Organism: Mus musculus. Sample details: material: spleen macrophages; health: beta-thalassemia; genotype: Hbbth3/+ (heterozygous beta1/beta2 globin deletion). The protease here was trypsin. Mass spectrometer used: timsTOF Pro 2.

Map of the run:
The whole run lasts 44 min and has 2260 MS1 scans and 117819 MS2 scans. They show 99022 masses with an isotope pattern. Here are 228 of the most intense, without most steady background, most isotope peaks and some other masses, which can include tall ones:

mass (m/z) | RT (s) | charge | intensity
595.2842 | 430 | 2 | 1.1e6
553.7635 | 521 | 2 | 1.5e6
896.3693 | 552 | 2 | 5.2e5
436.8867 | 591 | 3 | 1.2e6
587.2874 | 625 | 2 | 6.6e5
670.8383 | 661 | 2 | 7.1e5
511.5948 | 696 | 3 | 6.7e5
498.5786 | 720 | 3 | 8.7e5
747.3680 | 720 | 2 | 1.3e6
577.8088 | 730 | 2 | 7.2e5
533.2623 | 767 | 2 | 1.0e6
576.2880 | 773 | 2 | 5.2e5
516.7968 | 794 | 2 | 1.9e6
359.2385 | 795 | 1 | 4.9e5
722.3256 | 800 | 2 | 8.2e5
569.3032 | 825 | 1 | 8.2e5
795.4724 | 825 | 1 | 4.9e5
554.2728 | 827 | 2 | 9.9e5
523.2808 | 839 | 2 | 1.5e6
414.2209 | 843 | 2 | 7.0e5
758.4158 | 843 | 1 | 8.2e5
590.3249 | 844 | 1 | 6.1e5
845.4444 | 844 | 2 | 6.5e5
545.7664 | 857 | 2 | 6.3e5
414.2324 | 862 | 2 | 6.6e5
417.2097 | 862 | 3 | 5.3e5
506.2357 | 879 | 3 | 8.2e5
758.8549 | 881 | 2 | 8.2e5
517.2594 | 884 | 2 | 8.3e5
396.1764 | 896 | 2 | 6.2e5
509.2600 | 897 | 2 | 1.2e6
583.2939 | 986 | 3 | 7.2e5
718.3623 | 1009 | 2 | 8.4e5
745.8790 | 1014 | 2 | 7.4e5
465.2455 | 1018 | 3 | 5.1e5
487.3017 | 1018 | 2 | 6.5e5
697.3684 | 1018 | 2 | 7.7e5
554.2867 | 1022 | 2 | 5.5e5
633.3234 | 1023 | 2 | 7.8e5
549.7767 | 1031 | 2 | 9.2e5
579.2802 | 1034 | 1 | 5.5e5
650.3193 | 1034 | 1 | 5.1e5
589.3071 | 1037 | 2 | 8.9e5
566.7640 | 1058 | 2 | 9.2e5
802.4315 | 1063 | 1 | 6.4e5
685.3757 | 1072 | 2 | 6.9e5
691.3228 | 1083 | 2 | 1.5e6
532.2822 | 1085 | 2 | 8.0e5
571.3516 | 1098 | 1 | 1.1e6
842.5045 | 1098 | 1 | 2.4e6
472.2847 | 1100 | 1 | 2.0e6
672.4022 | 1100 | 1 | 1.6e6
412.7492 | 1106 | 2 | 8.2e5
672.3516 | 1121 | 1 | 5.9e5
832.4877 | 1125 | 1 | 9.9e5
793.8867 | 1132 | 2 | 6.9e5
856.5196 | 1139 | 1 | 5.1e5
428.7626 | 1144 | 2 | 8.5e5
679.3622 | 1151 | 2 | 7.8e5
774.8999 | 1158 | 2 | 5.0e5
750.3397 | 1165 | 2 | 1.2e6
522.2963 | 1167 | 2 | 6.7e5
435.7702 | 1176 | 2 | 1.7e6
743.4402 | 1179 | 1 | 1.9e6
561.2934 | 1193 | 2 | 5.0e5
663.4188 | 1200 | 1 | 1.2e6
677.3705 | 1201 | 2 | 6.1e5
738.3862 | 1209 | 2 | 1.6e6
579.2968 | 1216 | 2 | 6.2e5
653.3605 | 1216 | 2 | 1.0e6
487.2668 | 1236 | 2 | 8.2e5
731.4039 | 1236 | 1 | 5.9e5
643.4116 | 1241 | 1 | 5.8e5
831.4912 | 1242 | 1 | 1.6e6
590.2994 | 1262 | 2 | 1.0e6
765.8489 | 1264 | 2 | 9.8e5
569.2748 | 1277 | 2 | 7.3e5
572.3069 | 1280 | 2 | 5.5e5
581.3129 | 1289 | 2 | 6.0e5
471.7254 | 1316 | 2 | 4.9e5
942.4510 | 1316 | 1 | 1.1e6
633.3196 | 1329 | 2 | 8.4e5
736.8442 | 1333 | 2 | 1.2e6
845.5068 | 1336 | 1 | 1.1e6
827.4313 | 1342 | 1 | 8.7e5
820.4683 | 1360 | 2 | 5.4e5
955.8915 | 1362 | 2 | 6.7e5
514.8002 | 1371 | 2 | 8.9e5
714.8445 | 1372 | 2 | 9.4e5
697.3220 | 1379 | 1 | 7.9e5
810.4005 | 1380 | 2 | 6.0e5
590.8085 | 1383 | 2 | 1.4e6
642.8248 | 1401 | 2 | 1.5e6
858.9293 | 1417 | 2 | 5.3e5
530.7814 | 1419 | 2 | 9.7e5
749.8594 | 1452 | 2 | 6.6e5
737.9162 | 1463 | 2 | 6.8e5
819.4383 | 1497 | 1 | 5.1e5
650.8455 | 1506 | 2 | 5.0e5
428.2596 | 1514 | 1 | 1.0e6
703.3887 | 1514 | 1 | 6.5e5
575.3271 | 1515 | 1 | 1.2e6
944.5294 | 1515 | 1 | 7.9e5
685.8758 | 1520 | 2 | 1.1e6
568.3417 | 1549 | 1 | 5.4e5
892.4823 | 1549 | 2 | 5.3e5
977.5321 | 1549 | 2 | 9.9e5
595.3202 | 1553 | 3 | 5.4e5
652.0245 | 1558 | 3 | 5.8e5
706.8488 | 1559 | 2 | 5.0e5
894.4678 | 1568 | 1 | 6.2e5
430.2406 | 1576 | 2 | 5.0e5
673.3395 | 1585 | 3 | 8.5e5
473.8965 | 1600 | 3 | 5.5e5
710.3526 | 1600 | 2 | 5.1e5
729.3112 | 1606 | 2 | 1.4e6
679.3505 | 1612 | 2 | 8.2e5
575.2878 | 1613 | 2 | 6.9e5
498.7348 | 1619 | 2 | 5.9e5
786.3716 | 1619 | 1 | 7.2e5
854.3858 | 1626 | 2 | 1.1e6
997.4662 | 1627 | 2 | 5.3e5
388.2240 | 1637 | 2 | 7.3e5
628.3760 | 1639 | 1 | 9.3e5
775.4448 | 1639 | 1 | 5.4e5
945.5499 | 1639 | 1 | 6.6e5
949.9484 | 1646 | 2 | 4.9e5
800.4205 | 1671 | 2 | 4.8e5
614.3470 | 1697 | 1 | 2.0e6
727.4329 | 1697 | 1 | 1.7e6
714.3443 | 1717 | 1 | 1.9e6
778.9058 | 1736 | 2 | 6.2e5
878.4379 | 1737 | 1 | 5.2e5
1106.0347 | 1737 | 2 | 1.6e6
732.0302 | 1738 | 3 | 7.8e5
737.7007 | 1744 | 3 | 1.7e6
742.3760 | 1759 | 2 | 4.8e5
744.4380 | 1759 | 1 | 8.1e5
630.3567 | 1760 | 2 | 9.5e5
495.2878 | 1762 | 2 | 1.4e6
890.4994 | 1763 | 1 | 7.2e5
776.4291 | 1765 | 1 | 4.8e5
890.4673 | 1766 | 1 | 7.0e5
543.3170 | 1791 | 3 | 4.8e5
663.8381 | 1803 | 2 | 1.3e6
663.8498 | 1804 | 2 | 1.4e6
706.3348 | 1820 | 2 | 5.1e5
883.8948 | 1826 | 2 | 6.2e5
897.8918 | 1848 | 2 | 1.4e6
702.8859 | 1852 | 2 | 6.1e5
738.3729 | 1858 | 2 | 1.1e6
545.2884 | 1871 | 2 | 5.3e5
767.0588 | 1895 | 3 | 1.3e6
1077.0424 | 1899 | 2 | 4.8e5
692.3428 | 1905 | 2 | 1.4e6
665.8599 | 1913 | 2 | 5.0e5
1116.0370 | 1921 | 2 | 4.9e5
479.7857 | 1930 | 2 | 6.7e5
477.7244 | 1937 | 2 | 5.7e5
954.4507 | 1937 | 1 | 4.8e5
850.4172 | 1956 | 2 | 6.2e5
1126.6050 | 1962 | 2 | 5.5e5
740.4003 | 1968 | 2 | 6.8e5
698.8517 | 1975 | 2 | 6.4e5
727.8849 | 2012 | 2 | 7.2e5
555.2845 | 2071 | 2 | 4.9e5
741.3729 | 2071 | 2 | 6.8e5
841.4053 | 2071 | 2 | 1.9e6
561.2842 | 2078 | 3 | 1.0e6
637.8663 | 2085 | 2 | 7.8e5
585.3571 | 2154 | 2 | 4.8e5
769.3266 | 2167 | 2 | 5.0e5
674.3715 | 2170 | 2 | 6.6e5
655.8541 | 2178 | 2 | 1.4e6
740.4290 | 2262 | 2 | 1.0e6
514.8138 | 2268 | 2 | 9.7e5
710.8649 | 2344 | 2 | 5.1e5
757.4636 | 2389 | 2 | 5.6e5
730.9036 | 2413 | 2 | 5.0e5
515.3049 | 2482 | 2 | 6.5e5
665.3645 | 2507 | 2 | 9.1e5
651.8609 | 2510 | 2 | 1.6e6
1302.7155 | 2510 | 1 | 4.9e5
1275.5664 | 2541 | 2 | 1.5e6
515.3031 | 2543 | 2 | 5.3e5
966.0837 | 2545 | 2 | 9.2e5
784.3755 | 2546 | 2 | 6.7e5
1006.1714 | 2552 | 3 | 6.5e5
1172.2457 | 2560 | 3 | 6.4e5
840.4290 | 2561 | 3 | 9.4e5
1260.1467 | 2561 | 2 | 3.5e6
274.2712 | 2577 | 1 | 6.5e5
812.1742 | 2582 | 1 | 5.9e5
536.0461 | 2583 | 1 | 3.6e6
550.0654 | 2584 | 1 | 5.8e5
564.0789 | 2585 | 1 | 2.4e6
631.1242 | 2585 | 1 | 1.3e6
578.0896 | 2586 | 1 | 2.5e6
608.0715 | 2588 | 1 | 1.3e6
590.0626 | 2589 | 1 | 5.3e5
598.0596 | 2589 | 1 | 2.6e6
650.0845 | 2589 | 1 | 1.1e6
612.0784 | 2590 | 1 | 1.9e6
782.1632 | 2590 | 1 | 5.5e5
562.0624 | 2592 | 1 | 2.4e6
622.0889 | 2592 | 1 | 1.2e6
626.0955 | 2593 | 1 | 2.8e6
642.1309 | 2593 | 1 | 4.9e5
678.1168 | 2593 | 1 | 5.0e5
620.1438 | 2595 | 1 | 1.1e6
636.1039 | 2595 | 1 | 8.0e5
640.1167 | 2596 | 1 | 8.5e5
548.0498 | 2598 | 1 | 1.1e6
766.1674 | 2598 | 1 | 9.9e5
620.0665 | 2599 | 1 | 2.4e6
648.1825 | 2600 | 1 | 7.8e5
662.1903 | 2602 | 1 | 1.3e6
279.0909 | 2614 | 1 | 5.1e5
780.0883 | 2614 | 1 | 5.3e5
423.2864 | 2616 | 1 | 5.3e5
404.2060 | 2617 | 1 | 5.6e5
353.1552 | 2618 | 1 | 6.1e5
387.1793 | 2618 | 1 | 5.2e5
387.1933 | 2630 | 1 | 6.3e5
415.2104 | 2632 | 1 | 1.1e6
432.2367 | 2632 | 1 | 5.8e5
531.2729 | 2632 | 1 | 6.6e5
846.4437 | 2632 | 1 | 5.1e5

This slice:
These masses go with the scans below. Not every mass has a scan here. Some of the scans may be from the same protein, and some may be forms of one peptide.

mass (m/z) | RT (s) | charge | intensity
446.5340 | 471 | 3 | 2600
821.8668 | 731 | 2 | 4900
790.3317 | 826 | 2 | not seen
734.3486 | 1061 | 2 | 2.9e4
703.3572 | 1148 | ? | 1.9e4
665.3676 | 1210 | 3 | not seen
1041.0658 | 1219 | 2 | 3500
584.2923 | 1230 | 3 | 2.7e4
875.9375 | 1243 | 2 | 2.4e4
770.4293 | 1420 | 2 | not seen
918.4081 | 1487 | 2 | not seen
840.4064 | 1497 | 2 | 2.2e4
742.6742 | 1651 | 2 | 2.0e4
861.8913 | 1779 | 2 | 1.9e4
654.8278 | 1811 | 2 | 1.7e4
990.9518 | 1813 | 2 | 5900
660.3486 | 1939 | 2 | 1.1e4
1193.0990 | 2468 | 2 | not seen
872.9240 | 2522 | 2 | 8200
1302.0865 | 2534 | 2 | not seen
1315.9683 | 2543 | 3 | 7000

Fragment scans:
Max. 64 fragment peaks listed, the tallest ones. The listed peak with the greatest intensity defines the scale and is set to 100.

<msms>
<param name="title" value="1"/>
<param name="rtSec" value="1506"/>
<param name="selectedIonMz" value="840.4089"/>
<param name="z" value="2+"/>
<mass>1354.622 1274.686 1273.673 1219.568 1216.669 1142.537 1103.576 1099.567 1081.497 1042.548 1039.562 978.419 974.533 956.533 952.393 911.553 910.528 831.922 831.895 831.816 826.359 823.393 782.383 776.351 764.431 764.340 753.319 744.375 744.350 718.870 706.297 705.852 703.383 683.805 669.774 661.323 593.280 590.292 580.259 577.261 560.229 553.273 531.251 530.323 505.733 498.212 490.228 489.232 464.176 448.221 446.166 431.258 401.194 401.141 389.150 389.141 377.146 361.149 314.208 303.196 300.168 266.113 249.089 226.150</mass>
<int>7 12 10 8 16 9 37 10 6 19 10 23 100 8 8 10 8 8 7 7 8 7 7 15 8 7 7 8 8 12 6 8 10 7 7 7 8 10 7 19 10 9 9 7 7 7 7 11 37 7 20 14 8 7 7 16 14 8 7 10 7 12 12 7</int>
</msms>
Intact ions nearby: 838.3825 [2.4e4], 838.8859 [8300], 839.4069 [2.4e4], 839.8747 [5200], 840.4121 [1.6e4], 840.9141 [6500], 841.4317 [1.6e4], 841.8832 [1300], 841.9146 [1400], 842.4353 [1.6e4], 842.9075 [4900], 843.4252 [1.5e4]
Hits:
1) ENYGIEPTM[+15.9949]VVQGVK	99%
Protein: Ubiquitin-like modifier-activating enzyme 6 (Uba6, Q8C7R4)
Fragment matches: y3 +GVK = 303.20, y4 +Q = 431.26, y5 +V = 530.32, y9 = 974.53, y10 +E = 1103.58, y11 +I = 1216.67, y12 +G = 1273.67, y13^2 +Y = 718.87, b4 = 464.18, b5 +I = 577.26, b6 +E = 706.30, y9-CH4SO = 910.53, y9-H2O = 956.53, b3-H2O = 389.15, b4-H2O = 446.17, b5-NH3 = 560.23, p-NH3^2 = 831.90, internal TM[+15.9949] = 249.09, y12 isotope = 1274.69

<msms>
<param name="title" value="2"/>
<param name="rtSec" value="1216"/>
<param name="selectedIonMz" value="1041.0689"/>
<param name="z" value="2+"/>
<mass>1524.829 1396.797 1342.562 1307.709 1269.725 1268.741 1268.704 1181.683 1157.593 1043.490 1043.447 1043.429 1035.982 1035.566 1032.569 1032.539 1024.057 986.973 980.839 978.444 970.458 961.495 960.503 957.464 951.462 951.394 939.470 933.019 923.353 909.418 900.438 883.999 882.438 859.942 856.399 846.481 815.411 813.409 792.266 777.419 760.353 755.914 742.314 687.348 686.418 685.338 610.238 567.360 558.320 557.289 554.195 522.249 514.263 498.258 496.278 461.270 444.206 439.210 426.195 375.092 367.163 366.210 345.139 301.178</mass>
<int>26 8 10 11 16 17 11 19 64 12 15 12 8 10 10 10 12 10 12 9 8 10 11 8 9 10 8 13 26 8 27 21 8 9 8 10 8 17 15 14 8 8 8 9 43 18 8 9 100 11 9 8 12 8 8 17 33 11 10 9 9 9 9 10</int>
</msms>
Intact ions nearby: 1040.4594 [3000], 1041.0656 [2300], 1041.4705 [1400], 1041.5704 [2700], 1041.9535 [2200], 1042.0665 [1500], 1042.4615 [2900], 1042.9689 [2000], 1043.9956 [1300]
Hits:
1) SEVQLQQSGPELVKPGASVK	99%
Protein: Ig heavy chain V region 108A (Igh-VJ558, P01758)
Fragment matches: y5 = 461.27, y6 +P = 558.32, y7 +K = 686.42, y12 = 1181.68, y13 +S = 1268.70, y15 +QQ = 1524.83, y18^2 +VQL = 933.02, b4 = 444.21, b5 +L = 557.29, b6 +Q = 685.34, b7 +Q = 813.41, b8 +S = 900.44, b9 +G = 957.46, b4-H2O = 426.20, b8-H2O = 882.44, p-NH3^2 = 1032.54

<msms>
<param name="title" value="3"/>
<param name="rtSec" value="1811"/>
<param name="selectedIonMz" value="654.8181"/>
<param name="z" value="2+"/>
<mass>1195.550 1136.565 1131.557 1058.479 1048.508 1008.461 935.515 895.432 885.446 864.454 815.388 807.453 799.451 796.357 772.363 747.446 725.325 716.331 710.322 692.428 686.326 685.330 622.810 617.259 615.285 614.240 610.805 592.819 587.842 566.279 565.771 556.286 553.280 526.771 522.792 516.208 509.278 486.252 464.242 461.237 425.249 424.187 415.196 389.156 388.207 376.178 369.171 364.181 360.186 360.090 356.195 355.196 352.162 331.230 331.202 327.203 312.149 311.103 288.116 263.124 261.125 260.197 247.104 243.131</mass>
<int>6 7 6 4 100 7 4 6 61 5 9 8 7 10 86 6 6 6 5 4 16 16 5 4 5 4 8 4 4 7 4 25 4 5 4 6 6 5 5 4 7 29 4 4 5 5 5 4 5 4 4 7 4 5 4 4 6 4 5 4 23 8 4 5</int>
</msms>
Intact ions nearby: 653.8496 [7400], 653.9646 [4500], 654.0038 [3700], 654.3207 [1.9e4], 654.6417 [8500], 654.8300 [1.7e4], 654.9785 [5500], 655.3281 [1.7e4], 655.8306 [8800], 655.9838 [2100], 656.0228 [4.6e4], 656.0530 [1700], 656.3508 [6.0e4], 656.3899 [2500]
Hits:
1) IM[+15.9949]YLSEAYFR	99%
Protein: Sulfide:quinone oxidoreductase, mitochondrial (Sqor, Q9R112)
Fragment matches: y4 = 556.29, y5 +E = 685.33, y6 +S = 772.36, y7 +L = 885.45, y8 +Y = 1048.51, y9 +M[+15.9949] = 1195.55, b2 +IM[+15.9949] = 261.13, b3 +Y = 424.19, internal SEA = 288.12, internal M[+15.9949]Y = 311.10

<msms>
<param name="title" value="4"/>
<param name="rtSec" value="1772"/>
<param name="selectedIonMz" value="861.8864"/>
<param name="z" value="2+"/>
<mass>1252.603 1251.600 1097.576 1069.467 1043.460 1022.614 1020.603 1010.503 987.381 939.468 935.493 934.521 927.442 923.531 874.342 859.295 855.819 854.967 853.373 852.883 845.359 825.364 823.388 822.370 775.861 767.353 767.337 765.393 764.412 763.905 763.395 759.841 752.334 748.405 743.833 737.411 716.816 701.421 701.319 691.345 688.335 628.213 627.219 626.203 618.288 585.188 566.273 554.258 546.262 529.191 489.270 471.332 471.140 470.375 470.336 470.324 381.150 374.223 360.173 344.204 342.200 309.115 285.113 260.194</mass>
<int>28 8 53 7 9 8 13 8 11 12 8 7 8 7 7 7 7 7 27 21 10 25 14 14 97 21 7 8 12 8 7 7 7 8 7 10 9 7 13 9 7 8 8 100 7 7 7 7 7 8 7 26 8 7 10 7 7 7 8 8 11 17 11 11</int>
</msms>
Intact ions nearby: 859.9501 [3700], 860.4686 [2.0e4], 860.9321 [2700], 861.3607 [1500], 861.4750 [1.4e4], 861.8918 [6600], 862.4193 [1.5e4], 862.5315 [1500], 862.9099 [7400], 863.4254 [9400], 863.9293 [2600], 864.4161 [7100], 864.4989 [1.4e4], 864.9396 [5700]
Hits: unidentified

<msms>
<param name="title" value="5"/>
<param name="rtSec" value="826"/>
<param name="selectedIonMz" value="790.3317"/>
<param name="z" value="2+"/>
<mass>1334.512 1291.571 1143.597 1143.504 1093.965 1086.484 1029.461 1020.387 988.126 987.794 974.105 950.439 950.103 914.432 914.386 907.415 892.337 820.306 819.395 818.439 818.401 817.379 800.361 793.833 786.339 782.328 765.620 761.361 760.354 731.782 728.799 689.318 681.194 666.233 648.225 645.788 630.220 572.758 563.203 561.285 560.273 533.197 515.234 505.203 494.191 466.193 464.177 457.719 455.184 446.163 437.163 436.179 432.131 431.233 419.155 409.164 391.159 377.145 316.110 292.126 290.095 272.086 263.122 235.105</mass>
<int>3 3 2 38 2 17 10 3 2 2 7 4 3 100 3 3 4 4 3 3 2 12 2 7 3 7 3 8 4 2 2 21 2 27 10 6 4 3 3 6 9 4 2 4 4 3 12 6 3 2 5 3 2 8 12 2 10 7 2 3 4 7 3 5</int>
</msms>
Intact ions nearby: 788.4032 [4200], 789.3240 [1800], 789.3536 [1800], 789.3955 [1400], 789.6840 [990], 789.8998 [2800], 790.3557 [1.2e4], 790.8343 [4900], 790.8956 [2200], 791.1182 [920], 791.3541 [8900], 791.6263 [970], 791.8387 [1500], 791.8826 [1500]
Hits:
1) SDSFGGDPGAEEGQAR	99%
Protein: DNA replication licensing factor MCM5 (Mcm5, P49718)
Fragment matches: y4 = 431.23, y5 +E = 560.27, y6 +E = 689.32, y7 +A = 760.35, y8 +G = 817.38, y9 +P = 914.43, y9^2 = 457.72, y10 +D = 1029.46, y10^2 = 515.23, y11 +G = 1086.48, y12 +G = 1143.50, y13^2 +F = 645.79, b3 +SDS = 290.10, b4 +F = 437.16, b5 +G = 494.19, b7 +GD = 666.23, b9 +PG = 820.31, b11 +AE = 1020.39, b14 +EGQ = 1334.51, y8-NH3 = 800.36, b3-H2O = 272.09, b4-H2O = 419.16, b6-H2O = 533.20, b7-H2O = 648.23, a5 = 466.19, internal SF = 235.11, internal SFG = 292.13, internal FGGD = 377.15

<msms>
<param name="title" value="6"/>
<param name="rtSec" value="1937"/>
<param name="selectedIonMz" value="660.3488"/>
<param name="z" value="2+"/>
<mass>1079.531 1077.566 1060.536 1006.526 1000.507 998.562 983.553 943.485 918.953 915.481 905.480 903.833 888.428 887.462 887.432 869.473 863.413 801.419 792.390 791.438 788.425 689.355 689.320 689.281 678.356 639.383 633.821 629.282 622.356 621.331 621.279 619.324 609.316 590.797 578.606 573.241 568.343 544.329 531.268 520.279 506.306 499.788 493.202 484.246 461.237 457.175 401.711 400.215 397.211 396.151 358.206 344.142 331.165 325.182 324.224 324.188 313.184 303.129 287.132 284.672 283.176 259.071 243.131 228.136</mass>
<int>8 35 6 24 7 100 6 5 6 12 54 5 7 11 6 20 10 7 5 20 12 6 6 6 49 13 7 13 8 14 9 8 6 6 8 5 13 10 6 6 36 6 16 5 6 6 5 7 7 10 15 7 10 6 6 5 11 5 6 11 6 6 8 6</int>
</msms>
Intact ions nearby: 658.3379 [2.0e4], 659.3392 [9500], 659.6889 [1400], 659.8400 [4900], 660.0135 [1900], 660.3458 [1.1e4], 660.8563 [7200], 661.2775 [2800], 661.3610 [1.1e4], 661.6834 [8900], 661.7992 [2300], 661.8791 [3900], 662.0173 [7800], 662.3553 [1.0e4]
Hits:
1) EIATNLGDFALR	50%
2) EIATNLGDFAIR	50%
Protein: Alpha-1-antitrypsin 1-4 (Serpina1d, Q00897)
Fragment matches for the leading candidate: y4 = 506.31, y5 +D = 621.33, y6 +G = 678.36, y7 +L = 791.44, y8 +N = 905.48, y9 +T = 1006.53, y10 +A = 1077.57, b2 +EI = 243.13, y6-NH3^2 = 331.17, y8-H2O = 887.46, y10-NH3 = 1060.54, b4-H2O = 397.21, internal ATN = 287.13, internal IATN = 400.22

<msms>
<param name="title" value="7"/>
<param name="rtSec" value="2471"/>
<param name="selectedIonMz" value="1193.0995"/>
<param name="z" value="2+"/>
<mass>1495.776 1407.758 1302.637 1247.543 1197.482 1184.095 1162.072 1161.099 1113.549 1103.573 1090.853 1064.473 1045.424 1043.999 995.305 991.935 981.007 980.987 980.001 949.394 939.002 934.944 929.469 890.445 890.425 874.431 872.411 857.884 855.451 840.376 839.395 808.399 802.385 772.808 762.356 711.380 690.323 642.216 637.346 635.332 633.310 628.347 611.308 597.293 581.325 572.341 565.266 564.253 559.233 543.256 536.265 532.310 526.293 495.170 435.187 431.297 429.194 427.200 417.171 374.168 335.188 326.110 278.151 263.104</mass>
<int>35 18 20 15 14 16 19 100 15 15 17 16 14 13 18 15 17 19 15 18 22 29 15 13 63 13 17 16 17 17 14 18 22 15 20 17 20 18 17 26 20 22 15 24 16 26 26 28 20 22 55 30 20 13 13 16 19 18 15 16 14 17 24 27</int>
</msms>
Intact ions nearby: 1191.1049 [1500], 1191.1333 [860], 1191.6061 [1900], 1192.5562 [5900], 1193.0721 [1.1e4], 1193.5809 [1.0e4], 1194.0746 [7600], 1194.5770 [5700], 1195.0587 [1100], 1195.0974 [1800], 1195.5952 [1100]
Hits:
1) C[+39.9949]IAVHPTQPFILTSSDDM[+15.9949]LIK	30%
Protein: Coatomer subunit beta' (Copb2, O55029), if the peptide is right
Fragment matches: y5 = 635.33, y13 = 1495.78, y17^2 = 980.00, b4 = 427.20, b5 +H = 564.25, b7 +PT = 762.36, b8 +Q = 890.43, b8-H2O = 872.41, a5 = 536.27, p-CH4SO^2 = 1161.10, p-H2O^2 = 1184.10

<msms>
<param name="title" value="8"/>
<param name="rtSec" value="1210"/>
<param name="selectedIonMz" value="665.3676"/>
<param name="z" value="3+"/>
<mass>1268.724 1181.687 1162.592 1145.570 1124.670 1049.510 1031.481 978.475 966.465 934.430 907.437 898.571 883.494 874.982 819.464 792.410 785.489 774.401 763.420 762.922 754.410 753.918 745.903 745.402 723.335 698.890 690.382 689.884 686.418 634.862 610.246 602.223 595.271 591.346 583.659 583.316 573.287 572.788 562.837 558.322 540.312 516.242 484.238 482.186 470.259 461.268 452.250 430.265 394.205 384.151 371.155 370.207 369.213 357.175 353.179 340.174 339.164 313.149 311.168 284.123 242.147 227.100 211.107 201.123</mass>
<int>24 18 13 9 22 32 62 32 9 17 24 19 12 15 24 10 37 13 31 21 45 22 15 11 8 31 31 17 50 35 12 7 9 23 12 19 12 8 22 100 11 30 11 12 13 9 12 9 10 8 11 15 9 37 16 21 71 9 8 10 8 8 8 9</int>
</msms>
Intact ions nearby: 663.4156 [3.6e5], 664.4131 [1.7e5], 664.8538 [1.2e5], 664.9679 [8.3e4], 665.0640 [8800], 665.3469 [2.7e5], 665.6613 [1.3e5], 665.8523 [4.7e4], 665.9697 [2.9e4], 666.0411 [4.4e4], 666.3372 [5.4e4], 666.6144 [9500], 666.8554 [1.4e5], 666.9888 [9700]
Relative to scan 2, the neutral mass is about 87.04 Da lighter. Recurring here: scan 2's y5, y6, y7, y12 and y13.
Hits:
1) EVQLQQSGPELVKPGASVK	99%
Protein: Ig heavy chain V region 108A (Igh-VJ558, P01758) (or a close relative)
Fragment matches: y5 = 461.27, y6 +P = 558.32, y7 +K = 686.42, y8 +V = 785.49, y9 +L = 898.57, y11 +PE = 1124.67, y11^2 = 562.84, y12 +G = 1181.69, y12^2 = 591.35, y13 +S = 1268.72, y13^2 = 634.86, y14^2 +Q = 698.89, y15^2 +Q = 762.92, y16^2 +L = 819.46, y17^2 +Q = 883.49, b3 +EVQ = 357.18, b4 +L = 470.26, y6-H2O = 540.31, y14-H2O^2 = 689.88, y14-NH3^2 = 690.38, y15-H2O^2 = 753.92, y15-NH3^2 = 754.41, y17-NH3^2 = 874.98, b2-H2O = 211.11, b3-H2O = 339.16, b4-H2O = 452.25, a2 = 201.12, internal PE = 227.10, internal GPE = 284.12, internal PGAS = 313.15, internal QLQ = 370.21, internal SGPE = 371.16, y15^2 isotope = 763.42
Further peaks fit a co-eluting peptide: AILPC[+57.0215]QDTPSVK/2 at m/z 664.85, with y4 = 430.27, y7 = 774.40, y8 = 934.43, y9 = 1031.48

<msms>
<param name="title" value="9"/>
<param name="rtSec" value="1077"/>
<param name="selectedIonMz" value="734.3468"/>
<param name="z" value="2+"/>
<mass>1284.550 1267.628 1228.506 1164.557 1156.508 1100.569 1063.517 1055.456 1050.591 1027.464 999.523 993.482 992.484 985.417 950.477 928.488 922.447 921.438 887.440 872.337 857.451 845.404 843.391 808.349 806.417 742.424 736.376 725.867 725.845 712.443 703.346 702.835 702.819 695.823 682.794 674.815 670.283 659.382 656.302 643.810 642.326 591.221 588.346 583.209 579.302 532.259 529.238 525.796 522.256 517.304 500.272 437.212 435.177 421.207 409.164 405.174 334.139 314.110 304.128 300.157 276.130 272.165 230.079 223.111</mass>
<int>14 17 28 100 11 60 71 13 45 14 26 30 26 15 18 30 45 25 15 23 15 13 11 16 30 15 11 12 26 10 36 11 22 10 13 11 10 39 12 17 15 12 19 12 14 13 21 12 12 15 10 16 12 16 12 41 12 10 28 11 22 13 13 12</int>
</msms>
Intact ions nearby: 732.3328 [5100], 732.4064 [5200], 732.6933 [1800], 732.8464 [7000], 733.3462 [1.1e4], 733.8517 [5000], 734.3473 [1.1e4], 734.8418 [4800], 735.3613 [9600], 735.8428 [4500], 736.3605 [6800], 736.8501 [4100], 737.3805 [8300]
Hits:
1) TW[+15.9949]TAADM[+15.9949]AAQITR	75%
Protein: H-2 class I histocompatibility antigen, D-B alpha chain (H2-D1, P01899) (or a close relative), if the peptide is right
Fragment matches: y4 = 517.30, y5 +A = 588.35, y6 +A = 659.38, y7 +M[+15.9949] = 806.42, y8 +D = 921.44, y9 +A = 992.48, y10 +A = 1063.52, y10^2 = 532.26, y11 +T = 1164.56, b2 +TW[+15.9949] = 304.13, b3 +T = 405.17, y7-CH4SO = 742.42, y8-CH4SO = 857.45, y9-CH4SO = 928.49, y10-CH4SO = 999.52, y11-CH4SO = 1100.57, y12-H2O^2 = 674.82, b5-H2O = 529.24, a2 = 276.13, p-NH3^2 = 725.85, y9 isotope = 993.48

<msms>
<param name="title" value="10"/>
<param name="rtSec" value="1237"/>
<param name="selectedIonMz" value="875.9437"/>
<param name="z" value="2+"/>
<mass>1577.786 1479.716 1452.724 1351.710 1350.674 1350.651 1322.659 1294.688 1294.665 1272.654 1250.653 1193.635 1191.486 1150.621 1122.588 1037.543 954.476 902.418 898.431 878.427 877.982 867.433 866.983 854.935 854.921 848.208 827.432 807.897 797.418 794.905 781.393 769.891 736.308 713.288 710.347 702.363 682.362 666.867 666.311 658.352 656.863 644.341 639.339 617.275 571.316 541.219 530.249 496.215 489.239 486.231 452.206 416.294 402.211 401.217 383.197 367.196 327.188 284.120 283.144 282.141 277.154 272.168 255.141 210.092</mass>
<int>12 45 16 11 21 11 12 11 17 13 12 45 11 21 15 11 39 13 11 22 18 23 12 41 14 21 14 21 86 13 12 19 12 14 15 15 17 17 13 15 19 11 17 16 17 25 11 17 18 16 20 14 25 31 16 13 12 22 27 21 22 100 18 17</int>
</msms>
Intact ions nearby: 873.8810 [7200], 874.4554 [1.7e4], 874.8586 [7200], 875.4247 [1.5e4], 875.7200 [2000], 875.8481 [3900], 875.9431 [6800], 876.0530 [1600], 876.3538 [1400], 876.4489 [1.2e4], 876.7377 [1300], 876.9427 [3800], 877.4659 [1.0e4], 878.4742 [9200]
Hits:
1) YFETAVSRPGLEEPR	90%
Protein: H-2 class I histocompatibility antigen, D-B alpha chain (H2-D1, P01899)
Fragment matches: y2 +PR = 272.17, y3 +E = 401.22, y4 +E = 530.25, y7 +PGL = 797.42, b4 = 541.22, b8 = 954.48, b12 = 1350.67, b13 +E = 1479.72, y2-NH3 = 255.14, y3-H2O = 383.20, y6-H2O = 682.36, y10-NH3 = 1122.59, y11-NH3 = 1193.64, y12-NH3 = 1294.67, a2 = 283.14, p-NH3^2 = 867.43

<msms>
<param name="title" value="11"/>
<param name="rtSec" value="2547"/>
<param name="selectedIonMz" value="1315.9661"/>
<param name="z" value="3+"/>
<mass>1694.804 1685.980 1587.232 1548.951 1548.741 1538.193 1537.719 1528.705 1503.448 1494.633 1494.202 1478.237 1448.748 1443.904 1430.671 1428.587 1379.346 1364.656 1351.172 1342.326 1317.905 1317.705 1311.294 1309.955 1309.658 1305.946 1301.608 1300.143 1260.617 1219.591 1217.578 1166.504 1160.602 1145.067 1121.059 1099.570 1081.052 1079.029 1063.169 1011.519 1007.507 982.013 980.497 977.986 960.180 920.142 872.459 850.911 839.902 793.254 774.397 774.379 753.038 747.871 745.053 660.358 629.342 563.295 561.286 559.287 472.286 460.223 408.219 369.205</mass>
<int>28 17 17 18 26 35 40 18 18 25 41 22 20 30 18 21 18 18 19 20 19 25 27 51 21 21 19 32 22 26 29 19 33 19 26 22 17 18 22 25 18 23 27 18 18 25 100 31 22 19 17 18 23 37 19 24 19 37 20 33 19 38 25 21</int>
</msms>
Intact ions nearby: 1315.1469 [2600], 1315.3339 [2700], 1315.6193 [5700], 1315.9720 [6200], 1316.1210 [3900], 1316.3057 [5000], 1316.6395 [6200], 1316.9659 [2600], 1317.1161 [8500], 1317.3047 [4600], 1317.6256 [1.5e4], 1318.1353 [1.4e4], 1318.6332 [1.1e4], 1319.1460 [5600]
Hits:
1) VTC[+57.0215]VVVDVSEEEPDVQFSWFVNN[+0.9840]VEVHTAQTQPR	40%
2) VTC[+57.0215]VVVDVSEEEPDVQFSWFVN[+0.9840]NVEVHTAQTQPR	30%
Fragment matches for the leading candidate: y5 = 629.34, y13^2 = 747.87, y17^2 = 1007.51, y18^2 +F = 1081.05, y19^2 +Q = 1145.07, y25^2 = 1494.20, y26^2 +S = 1537.72, y27^2 +V = 1587.23, b4 = 460.22, b5 +V = 559.29, b8 +VDV = 872.46, b11 +SEE = 1217.58, y26-H2O^2 = 1528.71, p-H2O^3 = 1309.96

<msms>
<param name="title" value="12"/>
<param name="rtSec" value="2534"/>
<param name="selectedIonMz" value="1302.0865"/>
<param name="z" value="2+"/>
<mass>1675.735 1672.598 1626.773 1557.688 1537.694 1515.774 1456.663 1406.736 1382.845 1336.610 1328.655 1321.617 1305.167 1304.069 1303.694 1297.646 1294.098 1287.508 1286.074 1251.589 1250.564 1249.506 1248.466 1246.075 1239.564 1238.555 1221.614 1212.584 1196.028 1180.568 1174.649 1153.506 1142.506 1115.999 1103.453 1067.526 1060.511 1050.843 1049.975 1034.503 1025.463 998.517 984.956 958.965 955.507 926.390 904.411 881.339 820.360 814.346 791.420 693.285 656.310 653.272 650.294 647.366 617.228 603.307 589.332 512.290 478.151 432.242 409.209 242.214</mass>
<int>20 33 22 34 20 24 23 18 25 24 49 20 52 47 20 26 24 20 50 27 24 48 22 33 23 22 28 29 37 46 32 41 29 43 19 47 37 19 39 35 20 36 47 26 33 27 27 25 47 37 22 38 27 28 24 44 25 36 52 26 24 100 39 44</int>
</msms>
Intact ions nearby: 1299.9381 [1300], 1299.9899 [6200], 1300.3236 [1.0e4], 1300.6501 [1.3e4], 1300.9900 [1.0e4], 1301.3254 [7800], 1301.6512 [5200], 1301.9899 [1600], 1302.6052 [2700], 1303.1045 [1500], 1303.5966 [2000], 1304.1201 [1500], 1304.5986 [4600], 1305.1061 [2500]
Hits:
1) NFIMEGGAM[+15.9949]VLADGGVVC[+57.0215]IDEFDK	85%
2) NFIM[+15.9949]EGGAMVLADGGVVC[+57.0215]IDEFDK	5%
Protein: DNA replication licensing factor MCM5 (Mcm5, P49718)
Fragment matches for the leading candidate: y3 +FDK = 409.21, y5 +DE = 653.27, y7 +C[+57.0215]I = 926.39, y8 +V = 1025.46, y11 +GGV = 1238.56, y14 +LAD = 1537.69, y19^2 = 984.96, b8 = 820.36, y11 isotope = 1239.56

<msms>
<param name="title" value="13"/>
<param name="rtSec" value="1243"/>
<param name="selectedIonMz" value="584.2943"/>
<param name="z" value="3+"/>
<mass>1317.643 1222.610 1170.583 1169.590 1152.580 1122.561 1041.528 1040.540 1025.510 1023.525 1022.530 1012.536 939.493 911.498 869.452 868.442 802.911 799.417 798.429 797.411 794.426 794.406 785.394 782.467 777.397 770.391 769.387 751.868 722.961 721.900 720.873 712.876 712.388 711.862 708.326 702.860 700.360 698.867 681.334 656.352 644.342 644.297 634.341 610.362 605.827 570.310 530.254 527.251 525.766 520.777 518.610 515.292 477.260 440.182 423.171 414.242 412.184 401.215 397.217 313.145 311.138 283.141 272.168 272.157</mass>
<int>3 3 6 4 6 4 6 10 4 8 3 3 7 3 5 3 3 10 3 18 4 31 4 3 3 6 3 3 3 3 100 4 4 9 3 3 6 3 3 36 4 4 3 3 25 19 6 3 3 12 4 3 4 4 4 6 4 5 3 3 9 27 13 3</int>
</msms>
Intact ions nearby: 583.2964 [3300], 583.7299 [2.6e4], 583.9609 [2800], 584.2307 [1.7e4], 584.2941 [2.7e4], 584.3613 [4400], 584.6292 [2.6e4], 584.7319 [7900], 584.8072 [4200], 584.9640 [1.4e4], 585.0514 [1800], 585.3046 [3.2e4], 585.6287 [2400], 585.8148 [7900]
Same neutral mass as scan 10, in a different charge state and at about the same time. Recurring here: scan 10's y2, y3, y4 and y7.
Hits:
1) YFETAVSRPGLEEPR	99%
Protein: H-2 class I histocompatibility antigen, D-B alpha chain (H2-D1, P01899)
Fragment matches: y2 +PR = 272.17, y3 +E = 401.22, y4 +E = 530.25, y6 +GL = 700.36, y7 +P = 797.41, y8^2 +R = 477.26, y9 +S = 1040.54, y9^2 = 520.78, y10^2 +V = 570.31, y11^2 +A = 605.83, y12^2 +T = 656.35, y13^2 +E = 720.87, y14^2 +F = 794.41, b2 +YF = 311.14, b3 +E = 440.18, y9-H2O = 1022.53, y9-NH3 = 1023.53, y13-H2O^2 = 711.86, y14-H2O^2 = 785.39, a2 = 283.14, a3 = 412.18, internal TAV = 272.16, internal AVSR = 414.24

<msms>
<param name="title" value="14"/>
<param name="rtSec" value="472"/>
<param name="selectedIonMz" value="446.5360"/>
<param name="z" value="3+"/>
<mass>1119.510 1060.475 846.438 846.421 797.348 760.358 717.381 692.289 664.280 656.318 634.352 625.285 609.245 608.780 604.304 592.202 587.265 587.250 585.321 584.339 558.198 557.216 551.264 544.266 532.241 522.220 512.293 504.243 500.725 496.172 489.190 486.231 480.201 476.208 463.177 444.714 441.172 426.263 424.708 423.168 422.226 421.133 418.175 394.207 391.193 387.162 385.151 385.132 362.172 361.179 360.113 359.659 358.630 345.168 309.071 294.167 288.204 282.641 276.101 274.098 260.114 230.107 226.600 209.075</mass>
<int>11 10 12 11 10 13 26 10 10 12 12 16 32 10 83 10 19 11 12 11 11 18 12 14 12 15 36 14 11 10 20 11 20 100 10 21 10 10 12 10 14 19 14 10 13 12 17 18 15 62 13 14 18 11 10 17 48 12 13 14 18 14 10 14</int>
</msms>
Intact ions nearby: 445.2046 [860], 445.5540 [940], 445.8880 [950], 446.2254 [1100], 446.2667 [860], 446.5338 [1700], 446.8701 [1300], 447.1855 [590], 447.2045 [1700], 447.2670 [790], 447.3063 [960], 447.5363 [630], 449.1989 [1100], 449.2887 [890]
Hits:
1) AM[+15.9949]GDTEIKDGER	99%
Protein: Coatomer subunit beta' (Copb2, O55029)
Fragment matches: y3 +GER = 361.18, y4 +D = 476.21, y5 +K = 604.30, y6 +I = 717.38, y7 +E = 846.44, y10 +GDT = 1119.51, b3 +AM[+15.9949]G = 276.10, y10-H2O^2 = 551.26, b6-CH4SO = 557.22

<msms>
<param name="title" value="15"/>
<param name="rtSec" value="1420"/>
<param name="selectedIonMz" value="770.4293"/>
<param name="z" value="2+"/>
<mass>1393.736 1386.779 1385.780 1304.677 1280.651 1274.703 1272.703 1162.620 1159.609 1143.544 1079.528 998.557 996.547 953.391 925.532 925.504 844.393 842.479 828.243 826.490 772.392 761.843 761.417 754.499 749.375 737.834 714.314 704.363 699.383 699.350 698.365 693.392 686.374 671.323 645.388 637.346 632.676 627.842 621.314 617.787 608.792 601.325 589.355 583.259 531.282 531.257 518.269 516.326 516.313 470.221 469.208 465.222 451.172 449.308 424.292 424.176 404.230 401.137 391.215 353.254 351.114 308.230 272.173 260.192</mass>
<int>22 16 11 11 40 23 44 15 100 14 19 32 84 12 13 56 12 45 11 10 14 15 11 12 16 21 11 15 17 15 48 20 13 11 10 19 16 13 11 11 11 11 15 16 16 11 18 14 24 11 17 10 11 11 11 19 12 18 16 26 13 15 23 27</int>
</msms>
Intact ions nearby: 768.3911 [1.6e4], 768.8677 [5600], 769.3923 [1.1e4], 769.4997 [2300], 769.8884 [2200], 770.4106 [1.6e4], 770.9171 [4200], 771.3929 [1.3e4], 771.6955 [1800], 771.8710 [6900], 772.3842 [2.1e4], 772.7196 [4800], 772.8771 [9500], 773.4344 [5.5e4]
Hits:
1) GPLLYAARPPEDLK	99%
Protein: Leucine-rich repeat-containing protein 47 (Lrrc47, Q505F5)
Fragment matches: y5 = 601.33, y6 +P = 698.37, y8 +AR = 925.50, y9 +A = 996.55, y10 +Y = 1159.61, y11 +L = 1272.70, y12 +L = 1385.78, y12^2 = 693.39, b7 = 686.37, b8 +R = 842.48, b12 = 1280.65, b13 +L = 1393.74, y11-H2O^2 = 627.84, p-H2O^2 = 761.42, y12 isotope = 1386.78

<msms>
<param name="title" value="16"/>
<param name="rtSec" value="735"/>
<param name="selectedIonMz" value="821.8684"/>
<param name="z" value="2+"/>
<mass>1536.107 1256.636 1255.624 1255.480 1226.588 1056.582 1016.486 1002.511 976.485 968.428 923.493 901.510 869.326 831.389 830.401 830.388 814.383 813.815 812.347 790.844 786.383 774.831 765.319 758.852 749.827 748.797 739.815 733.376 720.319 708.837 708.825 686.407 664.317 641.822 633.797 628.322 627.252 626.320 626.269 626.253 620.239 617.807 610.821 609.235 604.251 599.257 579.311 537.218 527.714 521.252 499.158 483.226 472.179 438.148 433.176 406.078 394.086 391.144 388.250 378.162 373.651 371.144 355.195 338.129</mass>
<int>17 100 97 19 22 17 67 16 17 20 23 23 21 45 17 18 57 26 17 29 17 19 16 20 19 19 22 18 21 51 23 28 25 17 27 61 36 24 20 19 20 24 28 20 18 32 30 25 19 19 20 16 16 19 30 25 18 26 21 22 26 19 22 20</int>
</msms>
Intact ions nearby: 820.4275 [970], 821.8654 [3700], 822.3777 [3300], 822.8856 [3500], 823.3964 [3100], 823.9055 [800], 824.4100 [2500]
Hits:
1) LC[+57.0215]ESHPDATEDLQK	90%
Protein: Spectrin alpha chain, erythrocytic 1 (Spta1, P08032)
Fragment matches: y3 +LQK = 388.25, y6 +TED = 733.38, y9 +PDA = 1016.49, y13^2 = 765.32, b5 = 627.25, b11 = 1255.48, y7-H2O = 786.38, b4-H2O = 472.18, b5-H2O = 609.24, b13-H2O^2 = 739.82, a5 = 599.26

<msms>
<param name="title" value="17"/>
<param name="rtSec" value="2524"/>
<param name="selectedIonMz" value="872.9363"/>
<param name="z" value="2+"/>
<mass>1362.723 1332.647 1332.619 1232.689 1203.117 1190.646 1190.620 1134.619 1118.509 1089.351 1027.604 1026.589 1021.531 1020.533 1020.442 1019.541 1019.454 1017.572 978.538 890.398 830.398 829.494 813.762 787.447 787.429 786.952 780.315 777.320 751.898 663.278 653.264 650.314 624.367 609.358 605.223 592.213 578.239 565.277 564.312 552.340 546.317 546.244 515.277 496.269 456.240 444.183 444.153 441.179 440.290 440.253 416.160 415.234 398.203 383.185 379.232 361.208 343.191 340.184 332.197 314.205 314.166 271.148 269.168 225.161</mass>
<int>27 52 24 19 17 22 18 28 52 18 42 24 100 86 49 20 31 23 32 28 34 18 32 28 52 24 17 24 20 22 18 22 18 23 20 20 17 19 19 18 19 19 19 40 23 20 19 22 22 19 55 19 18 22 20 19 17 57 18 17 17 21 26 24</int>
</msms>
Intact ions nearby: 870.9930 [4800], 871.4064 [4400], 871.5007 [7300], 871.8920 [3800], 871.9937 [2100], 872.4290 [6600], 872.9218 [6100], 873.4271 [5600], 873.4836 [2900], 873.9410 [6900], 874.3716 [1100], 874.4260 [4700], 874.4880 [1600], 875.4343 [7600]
Hits:
1) EAIVTLVELGDDWER	90%
Protein: Spectrin alpha chain, erythrocytic 1 (Spta1, P08032)
Fragment matches: y6 = 777.32, y7 +L = 890.40, y8 +E = 1019.45, y9 +V = 1118.51, y11 +TL = 1332.65, b3 +EAI = 314.17, b5-H2O = 496.27, b6-H2O = 609.36

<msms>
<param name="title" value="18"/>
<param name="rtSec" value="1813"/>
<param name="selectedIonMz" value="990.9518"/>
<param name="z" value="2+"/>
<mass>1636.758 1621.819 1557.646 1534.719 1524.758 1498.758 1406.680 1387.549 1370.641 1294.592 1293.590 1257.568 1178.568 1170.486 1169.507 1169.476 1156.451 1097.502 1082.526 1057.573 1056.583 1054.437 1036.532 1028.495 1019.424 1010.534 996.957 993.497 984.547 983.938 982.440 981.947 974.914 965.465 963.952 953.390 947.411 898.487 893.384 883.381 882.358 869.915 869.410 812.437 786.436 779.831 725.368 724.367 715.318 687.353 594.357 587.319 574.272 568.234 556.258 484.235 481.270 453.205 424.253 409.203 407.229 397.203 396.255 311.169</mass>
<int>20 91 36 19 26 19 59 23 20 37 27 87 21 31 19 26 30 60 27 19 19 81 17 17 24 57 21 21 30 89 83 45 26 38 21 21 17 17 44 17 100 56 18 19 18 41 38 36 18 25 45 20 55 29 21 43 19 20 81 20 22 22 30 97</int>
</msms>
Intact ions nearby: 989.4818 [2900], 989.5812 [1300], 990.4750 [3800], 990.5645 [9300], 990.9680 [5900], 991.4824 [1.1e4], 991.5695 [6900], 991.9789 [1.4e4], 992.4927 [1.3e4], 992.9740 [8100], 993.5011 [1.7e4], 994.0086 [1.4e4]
Hits:
1) GLNYYLPM[+15.9949]VEEGEPEPK	60%
Protein: Spectrin alpha chain, erythrocytic 1 (Spta1, P08032), if the peptide is right
Fragment matches: y11 = 1257.57, y12 +L = 1370.64, b6 = 724.37, b10-H2O = 1178.57, p-H2O^2 = 981.95, p-NH3^2 = 982.44

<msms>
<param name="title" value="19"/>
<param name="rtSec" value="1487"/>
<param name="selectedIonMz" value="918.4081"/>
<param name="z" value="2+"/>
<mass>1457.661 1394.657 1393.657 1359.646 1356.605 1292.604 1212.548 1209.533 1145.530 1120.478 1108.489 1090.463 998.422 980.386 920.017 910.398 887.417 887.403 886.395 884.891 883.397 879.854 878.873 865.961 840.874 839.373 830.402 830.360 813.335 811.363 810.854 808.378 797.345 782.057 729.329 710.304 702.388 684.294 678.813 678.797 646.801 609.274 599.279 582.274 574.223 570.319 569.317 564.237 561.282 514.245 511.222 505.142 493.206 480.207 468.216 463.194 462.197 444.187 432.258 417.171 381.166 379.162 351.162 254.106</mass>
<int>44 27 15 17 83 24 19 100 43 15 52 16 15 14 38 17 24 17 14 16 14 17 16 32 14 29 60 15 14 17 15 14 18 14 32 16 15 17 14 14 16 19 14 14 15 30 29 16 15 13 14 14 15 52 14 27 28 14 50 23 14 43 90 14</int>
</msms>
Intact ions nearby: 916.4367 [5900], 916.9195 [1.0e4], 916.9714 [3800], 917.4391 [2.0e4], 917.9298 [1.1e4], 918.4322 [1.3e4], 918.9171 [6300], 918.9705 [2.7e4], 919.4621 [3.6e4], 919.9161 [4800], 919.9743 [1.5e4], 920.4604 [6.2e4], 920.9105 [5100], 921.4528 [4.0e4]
Hits:
1) ASGYTFTDYNM[+15.9949]HWVK	99%
Protein: Ig heavy chain V region 108A (Igh-VJ558, P01758)
Fragment matches: y3 +WVK = 432.26, y4 +H = 569.32, y6 +NM[+15.9949] = 830.40, y8 +DY = 1108.49, y9 +T = 1209.53, y10 +F = 1356.61, y10^2 = 678.81, y11 +T = 1457.66, y11^2 = 729.33, y12^2 +Y = 810.85, y13^2 +G = 839.37, b4 = 379.16, b5 +T = 480.21, b10 = 1120.48, y8-H2O = 1090.46, y10-CH4SO = 1292.60, y11-CH4SO = 1393.66, y13-H2O^2 = 830.36, b5-H2O = 462.20, b6-H2O = 609.27, b7-H2O = 710.30, y12^2 isotope = 811.36

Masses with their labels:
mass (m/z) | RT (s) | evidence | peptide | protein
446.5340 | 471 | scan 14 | AM[+15.9949]GDTEIKDGER | Copb2
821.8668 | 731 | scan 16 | LC[+57.0215]ESHPDATEDLQK | Spta1
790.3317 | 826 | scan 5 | SDSFGGDPGAEEGQAR | Mcm5
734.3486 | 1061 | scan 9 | TW[+15.9949]TAADM[+15.9949]AAQITR (uncertain) | H2-D1 (or a close relative), if the peptide is right
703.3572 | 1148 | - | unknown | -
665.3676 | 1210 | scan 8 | EVQLQQSGPELVKPGASVK | Igh-VJ558 (or a close relative)
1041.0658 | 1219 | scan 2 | SEVQLQQSGPELVKPGASVK | Igh-VJ558
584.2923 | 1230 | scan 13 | YFETAVSRPGLEEPR | H2-D1
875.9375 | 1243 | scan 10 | YFETAVSRPGLEEPR | H2-D1
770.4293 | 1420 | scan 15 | GPLLYAARPPEDLK | Lrrc47
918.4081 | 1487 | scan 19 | ASGYTFTDYNM[+15.9949]HWVK | Igh-VJ558
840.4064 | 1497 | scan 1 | ENYGIEPTM[+15.9949]VVQGVK | Uba6
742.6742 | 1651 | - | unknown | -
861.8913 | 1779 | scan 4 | unknown | -
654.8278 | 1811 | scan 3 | IM[+15.9949]YLSEAYFR | Sqor
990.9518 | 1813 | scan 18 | GLNYYLPM[+15.9949]VEEGEPEPK (uncertain) | Spta1, if the peptide is right
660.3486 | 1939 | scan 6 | EIATNLGDFALR (I or L uncertain) | Serpina1d
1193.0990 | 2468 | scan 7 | C[+39.9949]IAVHPTQPFILTSSDDM[+15.9949]LIK (only a guess) | Copb2, if the peptide is right
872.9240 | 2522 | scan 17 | EAIVTLVELGDDWER | Spta1
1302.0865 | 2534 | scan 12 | NFIMEGGAM[+15.9949]VLADGGVVC[+57.0215]IDEFDK (site uncertain) | Mcm5
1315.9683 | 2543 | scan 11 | VTC[+57.0215]VVVDVSEEEPDVQFSWFVNN[+0.9840]VEVHTAQTQPR (only a guess) | -

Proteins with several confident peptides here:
- Scans 2, 8 and 19: 3 peptides of Ig heavy chain V region 108A (Igh-VJ558, P01758). These scans cover residues 19-38 and 43-57 of its 117 residues. 1 of the peptides could also come from a close relative.
- Scans 5 and 12: 2 peptides of DNA replication licensing factor MCM5 (Mcm5, P49718). These scans cover residues 12-27 and 426-449 of its 734 residues.
- Scans 16 and 17: 2 peptides of Spectrin alpha chain, erythrocytic 1 (Spta1, P08032). These scans cover residues 176-190 and 1247-1260 of its 2415 residues. Scan 18 may belong here too.